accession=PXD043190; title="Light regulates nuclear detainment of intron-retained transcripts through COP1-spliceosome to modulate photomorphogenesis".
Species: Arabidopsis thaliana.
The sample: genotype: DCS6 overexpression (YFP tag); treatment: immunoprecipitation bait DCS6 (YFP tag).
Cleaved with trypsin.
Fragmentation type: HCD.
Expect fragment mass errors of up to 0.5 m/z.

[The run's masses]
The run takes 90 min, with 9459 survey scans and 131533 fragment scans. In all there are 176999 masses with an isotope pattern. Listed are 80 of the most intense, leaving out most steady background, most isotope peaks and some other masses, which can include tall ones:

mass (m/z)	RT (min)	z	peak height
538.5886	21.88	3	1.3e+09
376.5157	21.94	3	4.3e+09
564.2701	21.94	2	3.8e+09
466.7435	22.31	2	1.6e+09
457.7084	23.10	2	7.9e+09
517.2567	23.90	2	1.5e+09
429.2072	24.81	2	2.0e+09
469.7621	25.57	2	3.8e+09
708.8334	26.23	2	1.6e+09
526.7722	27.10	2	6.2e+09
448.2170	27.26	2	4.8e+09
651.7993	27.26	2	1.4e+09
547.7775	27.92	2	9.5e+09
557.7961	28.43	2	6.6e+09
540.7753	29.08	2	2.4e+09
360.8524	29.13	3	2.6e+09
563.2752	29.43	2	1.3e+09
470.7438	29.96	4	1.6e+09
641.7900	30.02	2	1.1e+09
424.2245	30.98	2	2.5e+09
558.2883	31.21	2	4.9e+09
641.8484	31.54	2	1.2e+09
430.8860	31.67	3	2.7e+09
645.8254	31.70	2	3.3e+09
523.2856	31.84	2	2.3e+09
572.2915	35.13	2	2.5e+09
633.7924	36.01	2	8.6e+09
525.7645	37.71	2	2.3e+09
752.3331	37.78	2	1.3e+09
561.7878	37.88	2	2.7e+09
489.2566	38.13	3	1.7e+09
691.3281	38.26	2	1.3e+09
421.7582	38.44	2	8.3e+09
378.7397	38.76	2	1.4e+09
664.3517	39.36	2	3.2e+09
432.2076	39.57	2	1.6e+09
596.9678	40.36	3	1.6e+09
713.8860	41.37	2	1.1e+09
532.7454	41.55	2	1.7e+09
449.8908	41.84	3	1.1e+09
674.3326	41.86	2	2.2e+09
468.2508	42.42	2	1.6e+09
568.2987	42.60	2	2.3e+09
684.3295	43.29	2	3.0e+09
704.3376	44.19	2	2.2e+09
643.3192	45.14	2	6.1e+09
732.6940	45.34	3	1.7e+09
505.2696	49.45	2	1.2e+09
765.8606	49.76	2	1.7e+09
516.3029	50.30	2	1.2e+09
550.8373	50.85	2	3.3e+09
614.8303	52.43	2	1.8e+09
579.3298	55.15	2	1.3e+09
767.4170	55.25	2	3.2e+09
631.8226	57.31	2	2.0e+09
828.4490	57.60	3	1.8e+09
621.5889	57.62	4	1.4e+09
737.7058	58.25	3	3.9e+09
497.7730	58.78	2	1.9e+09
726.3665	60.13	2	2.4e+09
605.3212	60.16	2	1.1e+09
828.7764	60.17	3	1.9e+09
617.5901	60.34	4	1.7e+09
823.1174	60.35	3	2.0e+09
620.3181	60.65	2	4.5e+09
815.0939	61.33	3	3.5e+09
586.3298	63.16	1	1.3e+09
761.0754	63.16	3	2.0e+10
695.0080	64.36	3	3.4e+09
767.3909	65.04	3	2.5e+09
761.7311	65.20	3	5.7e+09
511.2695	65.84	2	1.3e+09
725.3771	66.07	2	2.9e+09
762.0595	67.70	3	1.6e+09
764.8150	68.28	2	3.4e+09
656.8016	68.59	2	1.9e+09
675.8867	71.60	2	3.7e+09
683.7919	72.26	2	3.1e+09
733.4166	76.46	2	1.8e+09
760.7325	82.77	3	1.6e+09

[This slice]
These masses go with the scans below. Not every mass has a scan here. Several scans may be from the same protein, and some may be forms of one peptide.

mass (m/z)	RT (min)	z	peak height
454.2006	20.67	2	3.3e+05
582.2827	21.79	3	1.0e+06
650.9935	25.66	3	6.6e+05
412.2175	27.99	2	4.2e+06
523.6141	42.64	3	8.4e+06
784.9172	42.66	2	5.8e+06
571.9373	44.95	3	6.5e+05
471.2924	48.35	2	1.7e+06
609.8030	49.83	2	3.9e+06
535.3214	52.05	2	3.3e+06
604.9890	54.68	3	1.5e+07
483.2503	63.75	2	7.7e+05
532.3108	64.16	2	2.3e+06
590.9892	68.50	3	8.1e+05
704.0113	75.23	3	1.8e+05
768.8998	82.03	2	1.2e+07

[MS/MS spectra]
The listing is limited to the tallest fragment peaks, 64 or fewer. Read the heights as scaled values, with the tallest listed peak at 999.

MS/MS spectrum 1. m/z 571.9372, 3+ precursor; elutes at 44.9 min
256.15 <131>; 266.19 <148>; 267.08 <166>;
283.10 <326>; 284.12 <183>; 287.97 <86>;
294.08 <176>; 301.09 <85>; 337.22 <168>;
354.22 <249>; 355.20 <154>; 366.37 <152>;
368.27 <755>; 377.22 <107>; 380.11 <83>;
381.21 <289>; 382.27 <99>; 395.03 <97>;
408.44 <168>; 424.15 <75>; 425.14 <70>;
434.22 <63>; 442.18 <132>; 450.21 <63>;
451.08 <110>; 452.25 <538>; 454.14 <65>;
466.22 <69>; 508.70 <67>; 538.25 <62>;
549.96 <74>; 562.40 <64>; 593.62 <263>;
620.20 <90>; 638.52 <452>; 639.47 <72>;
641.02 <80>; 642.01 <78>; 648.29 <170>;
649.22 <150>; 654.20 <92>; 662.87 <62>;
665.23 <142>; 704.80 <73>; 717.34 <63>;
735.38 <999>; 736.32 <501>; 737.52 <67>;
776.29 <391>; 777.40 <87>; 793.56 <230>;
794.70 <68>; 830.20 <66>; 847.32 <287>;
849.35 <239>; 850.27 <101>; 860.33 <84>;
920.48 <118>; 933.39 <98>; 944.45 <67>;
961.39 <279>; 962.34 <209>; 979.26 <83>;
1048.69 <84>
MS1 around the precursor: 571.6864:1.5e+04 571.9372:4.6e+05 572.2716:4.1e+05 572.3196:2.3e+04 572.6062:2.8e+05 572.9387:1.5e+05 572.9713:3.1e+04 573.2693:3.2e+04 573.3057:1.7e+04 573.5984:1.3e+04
Putative peptide: EGNVEHQANPWASFK
Certainty: very strong
Other contenders: nothing close
Ion assignments:
b3-H2O 283.10
y2 294.08
b3 301.09
y6++ 368.27
y3 381.21
y3 isotope 382.27
b8-H2O++ 424.15
y4-H2O 434.22
y4 452.25
y10++ 593.62
y5 638.52
y5 isotope 639.47
b6-H2O 648.29
y6-H2O 717.34
y6 735.38
y6 isotope 736.32
b8-H2O 847.32
y7 849.35
y7 isotope 850.27
y8 920.48
b9-H2O 961.39
b9-H2O isotope 962.34

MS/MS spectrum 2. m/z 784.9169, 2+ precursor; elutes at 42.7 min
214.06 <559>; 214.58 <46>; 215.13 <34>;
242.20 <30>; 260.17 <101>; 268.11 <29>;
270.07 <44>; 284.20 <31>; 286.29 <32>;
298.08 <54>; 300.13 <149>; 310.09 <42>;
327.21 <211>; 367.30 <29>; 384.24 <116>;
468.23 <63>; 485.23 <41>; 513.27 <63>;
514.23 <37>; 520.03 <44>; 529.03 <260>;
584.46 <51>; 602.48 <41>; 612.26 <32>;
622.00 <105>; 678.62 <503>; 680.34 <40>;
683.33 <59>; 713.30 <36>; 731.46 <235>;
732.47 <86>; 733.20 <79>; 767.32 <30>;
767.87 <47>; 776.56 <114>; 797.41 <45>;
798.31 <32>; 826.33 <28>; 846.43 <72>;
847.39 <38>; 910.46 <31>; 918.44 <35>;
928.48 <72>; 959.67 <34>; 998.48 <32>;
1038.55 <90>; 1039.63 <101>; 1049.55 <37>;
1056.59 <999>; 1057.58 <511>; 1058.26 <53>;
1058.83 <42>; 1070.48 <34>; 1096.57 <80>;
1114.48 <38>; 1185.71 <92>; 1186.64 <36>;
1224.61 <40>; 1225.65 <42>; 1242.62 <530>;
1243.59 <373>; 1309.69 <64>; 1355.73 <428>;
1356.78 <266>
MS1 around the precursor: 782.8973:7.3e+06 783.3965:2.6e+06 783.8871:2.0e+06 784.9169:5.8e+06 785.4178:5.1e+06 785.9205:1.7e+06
Putative peptide: NVLGEPIDERGEIK
Certainty: very strong
Other contenders: nothing close
Ion assignments:
b2 214.06
y2-H2O 242.20
y2 260.17
b3-NH3 310.09
b3 327.21
b4-NH3 367.30
b4 384.24
a5 485.23
b5 513.27
y9++ 529.03
y5 602.48
y11++ 622.00
y12++ 678.62
y6 731.46
y6 isotope 732.47
y7 846.43
y7 isotope 847.39
y8 959.67
y9-H2O 1038.55
y9-NH3 1039.63
y9 1056.59
y9 isotope 1057.58
y10 1185.71
y10 isotope 1186.64
y11-H2O 1224.61
y11-NH3 1225.65
y11 1242.62
y11 isotope 1243.59
b12 1309.69
y12 1355.73
y12 isotope 1356.78

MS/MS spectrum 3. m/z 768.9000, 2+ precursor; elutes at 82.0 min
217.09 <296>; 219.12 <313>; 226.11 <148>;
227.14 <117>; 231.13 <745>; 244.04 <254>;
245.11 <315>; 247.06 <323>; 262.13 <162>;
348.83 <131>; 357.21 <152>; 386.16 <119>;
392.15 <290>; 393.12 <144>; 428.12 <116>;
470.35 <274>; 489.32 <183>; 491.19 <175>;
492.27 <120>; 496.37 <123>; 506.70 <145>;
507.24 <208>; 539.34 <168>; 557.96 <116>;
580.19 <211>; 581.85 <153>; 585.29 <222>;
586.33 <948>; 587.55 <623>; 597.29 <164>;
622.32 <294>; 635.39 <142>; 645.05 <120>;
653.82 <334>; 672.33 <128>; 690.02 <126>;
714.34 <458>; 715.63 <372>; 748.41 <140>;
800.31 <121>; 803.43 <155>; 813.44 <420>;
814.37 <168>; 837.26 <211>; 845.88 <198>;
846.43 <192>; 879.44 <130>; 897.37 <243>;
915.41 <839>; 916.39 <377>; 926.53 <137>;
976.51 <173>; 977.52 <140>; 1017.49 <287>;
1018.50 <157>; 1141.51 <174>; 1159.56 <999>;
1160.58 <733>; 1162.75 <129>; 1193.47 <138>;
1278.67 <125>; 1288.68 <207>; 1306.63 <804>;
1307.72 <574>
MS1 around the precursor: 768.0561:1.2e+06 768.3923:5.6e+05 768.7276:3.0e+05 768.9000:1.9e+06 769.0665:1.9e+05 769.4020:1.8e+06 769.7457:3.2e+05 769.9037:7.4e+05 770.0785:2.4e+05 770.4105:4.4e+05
Putative peptide: DKLLDGSGEPFFVL
Certainty: very strong
Other contenders: nothing close
Ion assignments:
b2-H2O 226.11
y2 231.13
b2 244.04
b3 357.21
b4 470.35
b10++ 506.70
y4-H2O 507.24
b5 585.29
y5 622.32
b12++ 653.82
b9-H2O 897.37
b9 915.41
b9 isotope 916.39
b11-H2O 1141.51
b11 1159.56
b11 isotope 1160.58
b12-H2O 1288.68
b12 1306.63
b12 isotope 1307.72

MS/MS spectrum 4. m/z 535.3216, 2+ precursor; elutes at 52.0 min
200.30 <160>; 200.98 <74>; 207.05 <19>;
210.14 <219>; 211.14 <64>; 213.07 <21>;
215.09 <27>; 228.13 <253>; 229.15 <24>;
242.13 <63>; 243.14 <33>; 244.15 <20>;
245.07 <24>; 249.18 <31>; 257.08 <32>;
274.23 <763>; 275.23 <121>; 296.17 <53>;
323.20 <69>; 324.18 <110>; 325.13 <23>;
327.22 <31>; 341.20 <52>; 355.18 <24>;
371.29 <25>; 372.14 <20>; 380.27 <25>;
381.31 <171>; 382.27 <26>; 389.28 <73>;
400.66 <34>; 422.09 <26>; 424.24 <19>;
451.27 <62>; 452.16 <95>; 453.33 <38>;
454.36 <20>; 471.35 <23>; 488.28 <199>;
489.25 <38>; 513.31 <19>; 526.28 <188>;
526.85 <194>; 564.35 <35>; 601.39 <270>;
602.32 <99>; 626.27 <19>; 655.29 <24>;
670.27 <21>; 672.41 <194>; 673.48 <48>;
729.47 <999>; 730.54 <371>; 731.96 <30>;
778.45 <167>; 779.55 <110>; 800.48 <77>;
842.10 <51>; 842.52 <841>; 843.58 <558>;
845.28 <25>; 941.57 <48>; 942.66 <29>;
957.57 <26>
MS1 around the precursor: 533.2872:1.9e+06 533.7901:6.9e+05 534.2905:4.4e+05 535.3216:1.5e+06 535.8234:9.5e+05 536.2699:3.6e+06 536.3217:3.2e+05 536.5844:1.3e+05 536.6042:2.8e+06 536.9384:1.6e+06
Putative peptide: QVIGAIVDVR
Certainty: very strong
Other contenders: nothing close
Ion assignments:
b2-H2O 210.14
b2 228.13
y2-NH3 257.08
y2 274.23
b3-H2O 323.20
b3-NH3 324.18
b3 341.20
y3-H2O 371.29
b4-H2O 380.27
b4-NH3 381.31
b4-NH3 isotope 382.27
y3 389.28
b5-H2O 451.27
y4 488.28
y4 isotope 489.25
precursor-H2O++ 526.28
b6-H2O 564.35
y5 601.39
y5 isotope 602.32
y6-NH3 655.29
y6 672.41
y6 isotope 673.48
y7 729.47
y7 isotope 730.54
b8-H2O 778.45
y8 842.52
y8 isotope 843.58
y9 941.57
y9 isotope 942.66

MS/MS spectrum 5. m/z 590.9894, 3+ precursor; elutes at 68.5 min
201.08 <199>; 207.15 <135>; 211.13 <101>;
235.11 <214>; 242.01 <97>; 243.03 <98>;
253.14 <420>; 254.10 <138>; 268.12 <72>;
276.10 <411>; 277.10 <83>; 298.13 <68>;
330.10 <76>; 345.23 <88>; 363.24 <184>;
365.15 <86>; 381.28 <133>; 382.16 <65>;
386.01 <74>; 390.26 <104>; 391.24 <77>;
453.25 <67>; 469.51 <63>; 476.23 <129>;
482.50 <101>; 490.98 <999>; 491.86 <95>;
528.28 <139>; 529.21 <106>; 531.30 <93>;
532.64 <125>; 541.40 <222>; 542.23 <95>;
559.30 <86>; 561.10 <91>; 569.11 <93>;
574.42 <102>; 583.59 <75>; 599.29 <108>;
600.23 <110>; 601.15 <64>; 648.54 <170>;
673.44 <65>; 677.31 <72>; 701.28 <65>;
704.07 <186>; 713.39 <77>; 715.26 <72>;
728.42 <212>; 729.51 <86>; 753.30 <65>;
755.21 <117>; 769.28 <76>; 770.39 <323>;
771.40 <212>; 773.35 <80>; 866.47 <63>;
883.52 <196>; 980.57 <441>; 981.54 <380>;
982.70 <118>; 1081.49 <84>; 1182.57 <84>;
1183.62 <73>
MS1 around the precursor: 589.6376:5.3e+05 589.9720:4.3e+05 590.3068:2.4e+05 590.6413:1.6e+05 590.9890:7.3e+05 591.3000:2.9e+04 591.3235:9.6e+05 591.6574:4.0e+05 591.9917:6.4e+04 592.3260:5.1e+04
Putative peptide: LSFQLTTPLGNAFKPH
Certainty: very strong
Other contenders: nothing close
Ion assignments:
b2 201.08
y2-H2O 235.11
y2 253.14
b3-H2O 330.10
y3-H2O 363.24
y3 381.28
b4 476.23
y9++ 490.98
y4 528.28
y10++ 541.40
y5 599.29
y12++ 648.54
b6-NH3 673.44
y6 713.39
y7-NH3 753.30
y7 770.39
b7-H2O 773.35
y8-NH3 866.47
y8 883.52
y9 980.57
y10 1081.49
y11 1182.57
y11 isotope 1183.62

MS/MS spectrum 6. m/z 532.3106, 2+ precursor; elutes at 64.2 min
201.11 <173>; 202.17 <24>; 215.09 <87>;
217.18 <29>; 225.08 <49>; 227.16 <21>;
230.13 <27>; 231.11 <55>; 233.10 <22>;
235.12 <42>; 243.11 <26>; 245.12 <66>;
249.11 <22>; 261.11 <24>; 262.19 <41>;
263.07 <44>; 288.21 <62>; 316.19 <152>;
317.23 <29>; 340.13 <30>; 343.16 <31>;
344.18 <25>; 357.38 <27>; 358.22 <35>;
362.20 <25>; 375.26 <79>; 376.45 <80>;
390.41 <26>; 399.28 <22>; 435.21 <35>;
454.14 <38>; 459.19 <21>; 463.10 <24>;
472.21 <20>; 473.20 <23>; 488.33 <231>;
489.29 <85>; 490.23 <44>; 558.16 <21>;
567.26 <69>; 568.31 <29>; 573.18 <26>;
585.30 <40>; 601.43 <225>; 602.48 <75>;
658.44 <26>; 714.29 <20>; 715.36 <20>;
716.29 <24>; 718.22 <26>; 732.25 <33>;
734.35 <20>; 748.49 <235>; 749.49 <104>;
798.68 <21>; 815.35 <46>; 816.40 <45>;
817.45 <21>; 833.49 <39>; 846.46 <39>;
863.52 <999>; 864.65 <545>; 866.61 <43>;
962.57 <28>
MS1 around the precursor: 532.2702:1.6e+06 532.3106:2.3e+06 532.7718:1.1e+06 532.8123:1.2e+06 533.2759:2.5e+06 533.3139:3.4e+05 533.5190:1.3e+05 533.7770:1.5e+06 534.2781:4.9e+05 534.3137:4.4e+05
Putative peptide: TVDFILISR
Certainty: very strong
Other contenders: nothing close
Ion assignments:
b2 201.11
y2-NH3 245.12
y2 262.19
a3 288.21
b3 316.19
y3-NH3 358.22
y3 375.26
a4 435.21
y4 488.33
y4 isotope 489.29
y5 601.43
y5 isotope 602.48
y6 748.49
y6 isotope 749.49
y7-NH3 846.46
y7 863.52
y7 isotope 864.65
y8 962.57

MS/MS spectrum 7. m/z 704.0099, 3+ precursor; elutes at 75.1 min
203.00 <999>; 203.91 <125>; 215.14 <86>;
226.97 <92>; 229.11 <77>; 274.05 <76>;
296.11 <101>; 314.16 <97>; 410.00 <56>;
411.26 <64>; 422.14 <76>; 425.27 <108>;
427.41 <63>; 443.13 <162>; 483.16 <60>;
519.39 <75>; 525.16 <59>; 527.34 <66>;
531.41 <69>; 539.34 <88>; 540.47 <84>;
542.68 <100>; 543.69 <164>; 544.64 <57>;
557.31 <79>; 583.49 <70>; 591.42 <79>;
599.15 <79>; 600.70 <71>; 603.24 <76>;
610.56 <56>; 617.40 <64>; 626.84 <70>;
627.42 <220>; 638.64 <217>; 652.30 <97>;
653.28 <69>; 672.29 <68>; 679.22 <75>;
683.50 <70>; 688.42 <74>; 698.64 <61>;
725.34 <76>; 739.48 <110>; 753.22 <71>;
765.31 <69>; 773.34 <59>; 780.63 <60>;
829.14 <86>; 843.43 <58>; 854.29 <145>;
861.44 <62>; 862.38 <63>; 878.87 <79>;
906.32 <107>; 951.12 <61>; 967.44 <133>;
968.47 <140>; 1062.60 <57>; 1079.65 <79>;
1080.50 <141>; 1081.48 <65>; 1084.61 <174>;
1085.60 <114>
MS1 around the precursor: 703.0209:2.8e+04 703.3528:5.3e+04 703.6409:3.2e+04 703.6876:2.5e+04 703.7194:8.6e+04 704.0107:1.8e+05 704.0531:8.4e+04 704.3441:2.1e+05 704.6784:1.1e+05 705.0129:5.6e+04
Putative peptide: SDPPQITDILSNPESEIAPS
Certainty: very strong
Other contenders: nothing close
Ion assignments:
b2 or y2 203.00
y3 274.05
b5 525.16
y6 603.24
b8 854.29
b16++ 862.38
b9 967.44
b10 1080.50
b10 isotope 1081.48

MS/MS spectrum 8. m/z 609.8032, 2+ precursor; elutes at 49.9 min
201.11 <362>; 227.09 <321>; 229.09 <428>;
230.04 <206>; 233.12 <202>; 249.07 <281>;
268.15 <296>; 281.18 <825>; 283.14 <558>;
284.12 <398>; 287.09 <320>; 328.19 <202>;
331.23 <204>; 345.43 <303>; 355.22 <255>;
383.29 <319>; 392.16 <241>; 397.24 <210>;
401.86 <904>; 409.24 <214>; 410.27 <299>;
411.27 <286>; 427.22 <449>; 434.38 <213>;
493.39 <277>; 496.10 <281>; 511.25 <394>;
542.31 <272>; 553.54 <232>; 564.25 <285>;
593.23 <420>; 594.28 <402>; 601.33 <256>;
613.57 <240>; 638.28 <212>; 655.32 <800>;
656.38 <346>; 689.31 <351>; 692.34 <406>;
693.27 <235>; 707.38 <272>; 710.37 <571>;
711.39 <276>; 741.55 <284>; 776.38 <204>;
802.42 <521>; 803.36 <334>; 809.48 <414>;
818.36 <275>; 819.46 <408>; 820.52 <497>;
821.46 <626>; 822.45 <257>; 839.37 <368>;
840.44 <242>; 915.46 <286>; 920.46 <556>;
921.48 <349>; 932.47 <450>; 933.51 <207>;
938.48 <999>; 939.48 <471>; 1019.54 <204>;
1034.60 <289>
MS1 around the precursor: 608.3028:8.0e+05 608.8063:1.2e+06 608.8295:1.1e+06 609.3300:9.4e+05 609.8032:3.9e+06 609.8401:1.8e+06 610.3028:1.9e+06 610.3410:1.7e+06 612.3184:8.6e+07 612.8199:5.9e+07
Putative peptide: IDPGQGSPSVVY
Certainty: very strong
Other contenders: nothing close
Ion assignments:
a2 201.11
b2 229.09
y2 281.18
a4 355.22
b4 383.29
b5 511.25
y5 564.25
b7-NH3 638.28
b7 655.32
b7 isotope 656.38
y8-H2O 818.36
b9 839.37
b9 isotope 840.44
b10-H2O 920.46
b10-H2O isotope 921.48
b10 938.48
b10 isotope 939.48
b11-H2O 1019.54

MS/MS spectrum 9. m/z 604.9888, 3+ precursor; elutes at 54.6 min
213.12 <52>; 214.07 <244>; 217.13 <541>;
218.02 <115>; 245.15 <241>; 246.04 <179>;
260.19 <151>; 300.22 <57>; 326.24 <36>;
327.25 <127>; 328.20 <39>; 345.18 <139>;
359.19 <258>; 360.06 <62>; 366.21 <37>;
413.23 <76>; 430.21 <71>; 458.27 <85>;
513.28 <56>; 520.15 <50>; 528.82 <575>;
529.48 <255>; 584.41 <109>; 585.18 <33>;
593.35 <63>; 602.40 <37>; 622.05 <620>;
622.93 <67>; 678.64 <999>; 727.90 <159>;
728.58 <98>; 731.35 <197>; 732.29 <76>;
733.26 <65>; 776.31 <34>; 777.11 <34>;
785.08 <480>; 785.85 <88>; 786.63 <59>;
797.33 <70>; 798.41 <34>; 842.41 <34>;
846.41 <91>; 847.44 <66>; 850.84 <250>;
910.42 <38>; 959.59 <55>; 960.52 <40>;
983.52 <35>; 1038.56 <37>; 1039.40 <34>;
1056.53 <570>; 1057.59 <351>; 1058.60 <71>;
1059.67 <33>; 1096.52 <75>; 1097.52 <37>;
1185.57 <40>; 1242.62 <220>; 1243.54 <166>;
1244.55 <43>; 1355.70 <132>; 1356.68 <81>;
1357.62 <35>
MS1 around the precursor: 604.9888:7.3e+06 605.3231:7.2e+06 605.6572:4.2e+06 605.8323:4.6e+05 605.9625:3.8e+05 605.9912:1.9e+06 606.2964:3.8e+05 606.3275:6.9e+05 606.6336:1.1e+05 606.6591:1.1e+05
Against scan 2, this peptide measures about 244.13 Da heavier. Recurring here: scan 2's y8, y9, y9++, y10, y11, y11++, y12 and y12++. Shifted by that mass: that scan's b2 to 458.27 (b4 here).
Putative peptide: IMNVLGEPIDERGEIK
Certainty: very strong
Other contenders: nothing close
Ion assignments:
a2 217.13
b2 245.15
y2 260.19
b3 359.19
b3 isotope 360.06
y6++ 366.21
a4 430.21
b4 458.27
y9++ 528.82
y10-H2O++ or y5-H2O 584.41
y10++ 593.35
y5 602.40
y11++ 622.05
y12++ 678.64
y13++ 727.90
y6 731.35
y6 isotope 732.29
y14++ 785.08
y7 846.41
y15++ 850.84
y8 959.59
y8 isotope 960.52
y9-H2O 1038.56
y9 1056.53
y9 isotope 1057.59
y10 1185.57
y11 1242.62
y11 isotope 1243.54
y12 1355.70
y12 isotope 1356.68

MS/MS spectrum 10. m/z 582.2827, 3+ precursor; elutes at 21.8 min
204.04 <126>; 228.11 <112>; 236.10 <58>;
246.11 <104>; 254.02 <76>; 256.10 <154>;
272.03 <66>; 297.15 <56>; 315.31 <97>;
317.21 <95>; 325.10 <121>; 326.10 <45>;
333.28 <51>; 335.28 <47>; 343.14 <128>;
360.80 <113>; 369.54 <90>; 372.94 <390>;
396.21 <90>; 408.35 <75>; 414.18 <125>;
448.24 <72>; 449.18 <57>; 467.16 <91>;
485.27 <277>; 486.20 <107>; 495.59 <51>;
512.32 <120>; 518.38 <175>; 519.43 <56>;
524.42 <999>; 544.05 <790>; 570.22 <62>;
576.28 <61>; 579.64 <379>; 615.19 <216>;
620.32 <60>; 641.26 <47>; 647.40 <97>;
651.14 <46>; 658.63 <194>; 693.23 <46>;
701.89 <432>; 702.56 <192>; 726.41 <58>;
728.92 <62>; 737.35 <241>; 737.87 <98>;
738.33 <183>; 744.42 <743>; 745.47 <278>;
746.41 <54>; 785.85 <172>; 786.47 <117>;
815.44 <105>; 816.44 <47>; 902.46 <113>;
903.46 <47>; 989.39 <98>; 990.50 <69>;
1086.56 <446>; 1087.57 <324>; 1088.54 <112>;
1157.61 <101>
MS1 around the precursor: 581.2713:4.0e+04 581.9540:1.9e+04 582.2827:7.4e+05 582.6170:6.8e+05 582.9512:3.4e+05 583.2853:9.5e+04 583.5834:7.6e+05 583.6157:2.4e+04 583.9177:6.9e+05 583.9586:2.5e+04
Putative peptide: SSPASSAAPSSAPAKDEGK
Certainty: very strong
Other contenders: nothing close
Ion assignments:
y2 204.04
b3-H2O 254.02
b3 272.03
y3 333.28
b4 343.14
y7++ 372.94
y8++ 408.35
y4 448.24
y17+++ 524.42
y11++ 544.05
y12++ 579.64
y13++ 615.19
b8-H2O 641.26
y6 647.40
y14++ 658.63
y15++ 701.89
y7-H2O 726.41
y16++ 737.35
y7 744.42
y7 isotope 745.47
y17++ 785.85
y8 815.44
y8 isotope 816.44
y9 902.46
y9 isotope 903.46
y10 989.39
y10 isotope 990.50
y11 1086.56
y11 isotope 1087.57
y12 1157.61

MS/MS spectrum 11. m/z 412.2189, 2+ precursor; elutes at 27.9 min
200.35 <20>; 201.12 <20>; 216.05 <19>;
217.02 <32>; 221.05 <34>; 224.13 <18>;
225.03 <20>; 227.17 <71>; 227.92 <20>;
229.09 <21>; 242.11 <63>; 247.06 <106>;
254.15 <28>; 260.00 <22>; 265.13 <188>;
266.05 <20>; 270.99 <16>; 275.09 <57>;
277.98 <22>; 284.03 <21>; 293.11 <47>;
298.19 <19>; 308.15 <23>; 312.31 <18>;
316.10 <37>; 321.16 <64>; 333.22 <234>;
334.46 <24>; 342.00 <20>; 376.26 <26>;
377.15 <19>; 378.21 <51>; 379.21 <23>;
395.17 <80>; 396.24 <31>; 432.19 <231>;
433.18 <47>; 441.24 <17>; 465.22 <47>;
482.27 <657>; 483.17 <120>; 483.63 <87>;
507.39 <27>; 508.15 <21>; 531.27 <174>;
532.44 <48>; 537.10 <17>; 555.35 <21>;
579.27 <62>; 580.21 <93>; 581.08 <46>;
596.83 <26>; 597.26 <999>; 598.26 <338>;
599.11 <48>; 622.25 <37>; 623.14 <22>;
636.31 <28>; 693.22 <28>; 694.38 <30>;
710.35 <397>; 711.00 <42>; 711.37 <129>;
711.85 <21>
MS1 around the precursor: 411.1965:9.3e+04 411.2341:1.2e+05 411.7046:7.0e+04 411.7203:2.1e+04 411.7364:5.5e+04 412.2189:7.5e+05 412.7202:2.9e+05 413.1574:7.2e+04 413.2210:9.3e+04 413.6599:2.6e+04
Putative peptide: IIDSGYR
Certainty: strong
Other contenders: nothing close
Ion assignments:
b2 227.17
y2-NH3 321.16
y3-NH3 378.21
y3 395.17
y4-NH3 465.22
y4 482.27
y4 isotope 483.17
y5-H2O 579.27
y5-NH3 580.21
y5-NH3 isotope 581.08
y5 597.26
y5 isotope 598.26
y6 710.35

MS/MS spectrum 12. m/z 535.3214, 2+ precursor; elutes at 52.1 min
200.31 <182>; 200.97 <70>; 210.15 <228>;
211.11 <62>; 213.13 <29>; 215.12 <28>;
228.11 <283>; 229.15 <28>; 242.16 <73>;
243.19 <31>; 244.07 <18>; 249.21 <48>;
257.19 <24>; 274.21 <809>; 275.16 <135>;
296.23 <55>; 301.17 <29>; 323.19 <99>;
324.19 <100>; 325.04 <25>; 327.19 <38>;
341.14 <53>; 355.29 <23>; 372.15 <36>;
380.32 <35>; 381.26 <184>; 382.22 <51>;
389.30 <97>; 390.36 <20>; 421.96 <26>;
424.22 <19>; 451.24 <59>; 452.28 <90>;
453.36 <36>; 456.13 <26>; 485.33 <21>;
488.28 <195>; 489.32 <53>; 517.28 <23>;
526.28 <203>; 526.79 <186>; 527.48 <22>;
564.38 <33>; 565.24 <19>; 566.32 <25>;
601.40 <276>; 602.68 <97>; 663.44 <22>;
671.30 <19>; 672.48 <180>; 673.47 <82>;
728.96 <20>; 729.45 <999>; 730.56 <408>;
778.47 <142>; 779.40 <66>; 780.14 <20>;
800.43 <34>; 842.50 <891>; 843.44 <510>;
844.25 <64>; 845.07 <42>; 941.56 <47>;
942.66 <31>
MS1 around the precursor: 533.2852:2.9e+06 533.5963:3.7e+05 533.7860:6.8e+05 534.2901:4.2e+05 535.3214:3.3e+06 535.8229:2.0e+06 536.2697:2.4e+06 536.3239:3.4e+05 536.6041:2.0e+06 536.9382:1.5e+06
Same precursor as scan 4 and at about the same time. Recurring here: that scan's y2, y3, y4, y5, y6, y7, y8 and y9.
Putative peptide: QVIGAIVDVR
Certainty: very strong
Other contenders: nothing close
Ion assignments:
b2-H2O 210.15
b2 228.11
y2-NH3 257.19
y2 274.21
y5++ 301.17
b3-H2O 323.19
b3-NH3 324.19
b3 341.14
y3-NH3 372.15
b4-H2O 380.32
b4-NH3 381.26
b4-NH3 isotope 382.22
y3 389.30
y3 isotope 390.36
b5-H2O 451.24
b5-NH3 452.28
b5-NH3 isotope 453.36
y4 488.28
y4 isotope 489.32
precursor-H2O++ 526.28
b6-H2O 564.38
y5 601.40
b7-H2O 663.44
y6 672.48
y6 isotope 673.47
y7 729.45
y7 isotope 730.56
b8-H2O 778.47
y8 842.50
y8 isotope 843.44
y9 941.56
y9 isotope 942.66

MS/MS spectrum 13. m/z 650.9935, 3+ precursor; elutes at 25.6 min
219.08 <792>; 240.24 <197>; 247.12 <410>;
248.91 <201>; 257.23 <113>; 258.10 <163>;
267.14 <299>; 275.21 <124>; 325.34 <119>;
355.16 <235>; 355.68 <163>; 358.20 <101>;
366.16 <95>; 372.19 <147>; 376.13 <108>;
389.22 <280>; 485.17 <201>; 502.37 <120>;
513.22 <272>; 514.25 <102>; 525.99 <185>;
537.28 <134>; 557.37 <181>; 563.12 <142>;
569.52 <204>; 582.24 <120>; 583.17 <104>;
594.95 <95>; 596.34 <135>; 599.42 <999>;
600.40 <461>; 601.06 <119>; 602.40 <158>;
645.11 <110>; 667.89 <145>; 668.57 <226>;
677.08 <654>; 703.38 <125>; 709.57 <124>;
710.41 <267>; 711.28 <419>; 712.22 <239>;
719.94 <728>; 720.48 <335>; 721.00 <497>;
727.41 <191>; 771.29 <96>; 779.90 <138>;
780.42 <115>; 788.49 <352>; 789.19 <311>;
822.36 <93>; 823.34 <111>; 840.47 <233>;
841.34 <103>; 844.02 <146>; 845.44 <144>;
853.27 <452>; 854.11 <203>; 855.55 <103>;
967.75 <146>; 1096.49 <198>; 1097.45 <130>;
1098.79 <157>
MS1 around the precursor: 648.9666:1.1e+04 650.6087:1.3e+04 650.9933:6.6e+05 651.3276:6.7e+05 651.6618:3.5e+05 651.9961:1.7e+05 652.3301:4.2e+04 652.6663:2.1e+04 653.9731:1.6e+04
Putative peptide: FVEHPENNEKQPLNQK
Certainty: very strong
Other contenders: nothing close
Ion assignments:
a2 219.08
b2 247.12
b4++ or y2-H2O 257.23
y2-NH3 258.10
y2 275.21
b3-H2O 358.20
y3-NH3 372.19
b3 376.13
y3 389.22
y4 502.37
b4 513.22
b4 isotope 514.25
y5 599.42
y5 isotope 600.40
precursor-H2O+++ 645.11
b11-H2O++ 667.89
b11++ 677.08
y6-NH3 710.41
y12++ 719.94
y6 727.41
y13++ 788.49
y14++ or b7 853.27
y7 855.55
b9 1096.49
b9 isotope 1097.45

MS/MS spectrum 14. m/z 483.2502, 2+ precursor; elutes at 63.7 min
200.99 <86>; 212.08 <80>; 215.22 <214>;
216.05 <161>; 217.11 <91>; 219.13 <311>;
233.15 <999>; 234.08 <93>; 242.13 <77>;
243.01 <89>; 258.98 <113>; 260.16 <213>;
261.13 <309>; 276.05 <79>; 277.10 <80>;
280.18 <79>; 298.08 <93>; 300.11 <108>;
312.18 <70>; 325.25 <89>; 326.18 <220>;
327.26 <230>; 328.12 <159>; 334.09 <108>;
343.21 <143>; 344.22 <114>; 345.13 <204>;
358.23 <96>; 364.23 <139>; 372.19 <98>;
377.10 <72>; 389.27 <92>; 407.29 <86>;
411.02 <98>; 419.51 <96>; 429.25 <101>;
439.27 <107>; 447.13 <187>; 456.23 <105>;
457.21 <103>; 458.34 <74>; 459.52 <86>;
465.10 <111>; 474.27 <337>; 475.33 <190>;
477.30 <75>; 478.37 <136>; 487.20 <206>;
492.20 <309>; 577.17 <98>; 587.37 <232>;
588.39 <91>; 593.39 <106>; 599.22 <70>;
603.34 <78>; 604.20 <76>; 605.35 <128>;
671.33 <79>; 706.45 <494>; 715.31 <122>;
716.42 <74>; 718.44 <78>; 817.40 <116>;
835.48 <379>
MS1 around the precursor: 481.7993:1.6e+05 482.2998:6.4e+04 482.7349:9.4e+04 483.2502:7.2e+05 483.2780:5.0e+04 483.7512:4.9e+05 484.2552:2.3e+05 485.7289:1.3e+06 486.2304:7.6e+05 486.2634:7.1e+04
Putative peptide: QSEFLQTL
Certainty: very strong
Other contenders: nothing close
Ion assignments:
b2 216.05
y2 233.15
y3-H2O 343.21
b3 345.13
y4-H2O 456.23
b4 492.20
b5-H2O 587.37
b5-H2O isotope 588.39
y5-H2O 603.34
b5 605.35
b6-H2O 715.31
b7-NH3 817.40

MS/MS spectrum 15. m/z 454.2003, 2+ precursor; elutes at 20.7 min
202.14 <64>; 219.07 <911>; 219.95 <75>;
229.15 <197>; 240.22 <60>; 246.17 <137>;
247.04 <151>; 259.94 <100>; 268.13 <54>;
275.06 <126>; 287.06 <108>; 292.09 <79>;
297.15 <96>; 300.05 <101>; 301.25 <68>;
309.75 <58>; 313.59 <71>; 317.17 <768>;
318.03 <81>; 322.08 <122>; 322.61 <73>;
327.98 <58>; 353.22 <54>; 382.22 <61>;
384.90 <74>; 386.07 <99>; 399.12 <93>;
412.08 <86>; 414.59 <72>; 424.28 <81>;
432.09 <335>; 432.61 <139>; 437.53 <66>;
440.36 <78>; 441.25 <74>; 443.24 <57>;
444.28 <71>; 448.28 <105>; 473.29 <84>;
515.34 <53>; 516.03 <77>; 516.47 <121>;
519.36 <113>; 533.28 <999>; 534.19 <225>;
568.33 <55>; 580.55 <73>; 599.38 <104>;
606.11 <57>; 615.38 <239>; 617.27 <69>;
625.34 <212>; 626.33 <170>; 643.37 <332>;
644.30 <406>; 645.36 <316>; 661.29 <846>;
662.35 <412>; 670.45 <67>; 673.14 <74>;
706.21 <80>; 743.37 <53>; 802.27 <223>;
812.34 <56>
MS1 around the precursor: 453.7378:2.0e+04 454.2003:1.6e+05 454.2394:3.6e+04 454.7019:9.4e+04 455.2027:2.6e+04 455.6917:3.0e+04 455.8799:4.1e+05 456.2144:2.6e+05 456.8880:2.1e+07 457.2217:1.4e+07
Putative peptide: DMQTDAAR
Certainty: very strong
Other contenders: nothing close
Ion assignments:
a2 219.07
y2-NH3 or b2-H2O 229.15
y2 246.17
b2 247.04
y3 317.17
y4 432.09
y5-H2O 515.34
y5 533.28
y5 isotope 534.19
y6-NH3 or b6-H2O 644.30
y6 661.29
y6 isotope 662.35

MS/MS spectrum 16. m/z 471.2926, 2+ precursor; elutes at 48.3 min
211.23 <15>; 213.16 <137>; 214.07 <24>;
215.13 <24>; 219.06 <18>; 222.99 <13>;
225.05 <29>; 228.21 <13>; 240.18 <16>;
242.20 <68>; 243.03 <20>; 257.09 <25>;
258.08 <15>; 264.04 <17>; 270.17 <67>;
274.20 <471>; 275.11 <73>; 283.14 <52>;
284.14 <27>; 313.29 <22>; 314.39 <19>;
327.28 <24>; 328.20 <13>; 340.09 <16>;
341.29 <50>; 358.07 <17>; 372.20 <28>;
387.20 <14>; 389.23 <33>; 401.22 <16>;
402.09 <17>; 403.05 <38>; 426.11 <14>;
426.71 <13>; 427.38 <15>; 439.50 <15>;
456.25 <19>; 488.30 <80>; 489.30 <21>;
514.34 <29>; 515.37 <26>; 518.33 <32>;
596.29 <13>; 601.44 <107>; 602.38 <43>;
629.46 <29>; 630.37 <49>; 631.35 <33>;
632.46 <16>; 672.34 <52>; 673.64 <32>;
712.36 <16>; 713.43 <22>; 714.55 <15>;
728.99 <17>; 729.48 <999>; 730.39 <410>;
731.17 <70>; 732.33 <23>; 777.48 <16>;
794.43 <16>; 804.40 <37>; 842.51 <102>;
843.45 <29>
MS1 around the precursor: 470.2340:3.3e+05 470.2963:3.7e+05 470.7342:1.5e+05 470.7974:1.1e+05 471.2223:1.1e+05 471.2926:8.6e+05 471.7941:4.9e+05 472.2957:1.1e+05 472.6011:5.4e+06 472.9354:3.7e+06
Relative to scan 12, the neutral mass is about 128.06 Da lighter. Shared peaks include that scan's y2, y3, y4, y5, y6, y7 and y8. Shifted by that mass: that scan's b3 to 213.16 (b2 here).
Putative peptide: VIGAIVDVR
Certainty: very strong
Other contenders: nothing close
Ion assignments:
b2 213.16
a3 242.20
y2-NH3 257.09
b3 270.17
y2 274.20
b4 341.29
y3-NH3 372.20
y3 389.23
y4 488.30
y4 isotope 489.30
y5 601.44
y5 isotope 602.38
y6 672.34
y7 729.48
y7 isotope 730.39
y8 842.51
y8 isotope 843.45

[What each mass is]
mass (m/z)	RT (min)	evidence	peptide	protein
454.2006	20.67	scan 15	DMQTDAAR	TMN9
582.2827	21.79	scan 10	SSPASSAAPSSAPAKDEGK	At5g08670 (or a close relative)
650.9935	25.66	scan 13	FVEHPENNEKQPLNQK	PVA41
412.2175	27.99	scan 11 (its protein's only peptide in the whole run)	IIDSGYR	CAN2 (rests on one peptide)
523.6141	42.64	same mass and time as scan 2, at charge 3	NVLGEPIDERGEIK	At5g08670 (or a close relative)
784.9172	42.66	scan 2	NVLGEPIDERGEIK	At5g08670 (or a close relative)
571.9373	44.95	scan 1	EGNVEHQANPWASFK	TRAPPC8
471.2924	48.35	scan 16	VIGAIVDVR	At5g08670 (or a close relative)
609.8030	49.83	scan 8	IDPGQGSPSVVY	TMN9
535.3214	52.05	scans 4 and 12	QVIGAIVDVR	At5g08670 (or a close relative)
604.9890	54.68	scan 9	IMNVLGEPIDERGEIK	At5g08670 (or a close relative)
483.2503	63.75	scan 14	QSEFLQTL	APS4
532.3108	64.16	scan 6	TVDFILISR	TRAPPC8
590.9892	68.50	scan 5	LSFQLTTPLGNAFKPH	RPN2
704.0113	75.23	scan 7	SDPPQITDILSNPESEIAPS	TRAPPC8
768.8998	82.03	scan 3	DKLLDGSGEPFFVL	CYT1

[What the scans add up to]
- Scans 1, 6 and 7: 3 peptides of Tetratricopeptide repeat (TPR)-like superfamily protein (TRAPPC8, F4KCR0). These scans cover residues 109-128, 233-247 and 1069-1077 of its 1272 residues.
- Scans 2, 4, 9, 10, 12 and 16: 5 peptides of ATP synthase subunit beta-1, mitochondrial (At5g08670, P83483). These scans cover residues 54-72, 88-97 and 169-184 of its 556 residues. Each could also come from a close relative.
- Scans 8 and 15: 2 peptides of Transmembrane 9 superfamily member 9 (TMN9, Q9C5N2). These scans cover residues 146-157 and 192-199 of its 644 residues.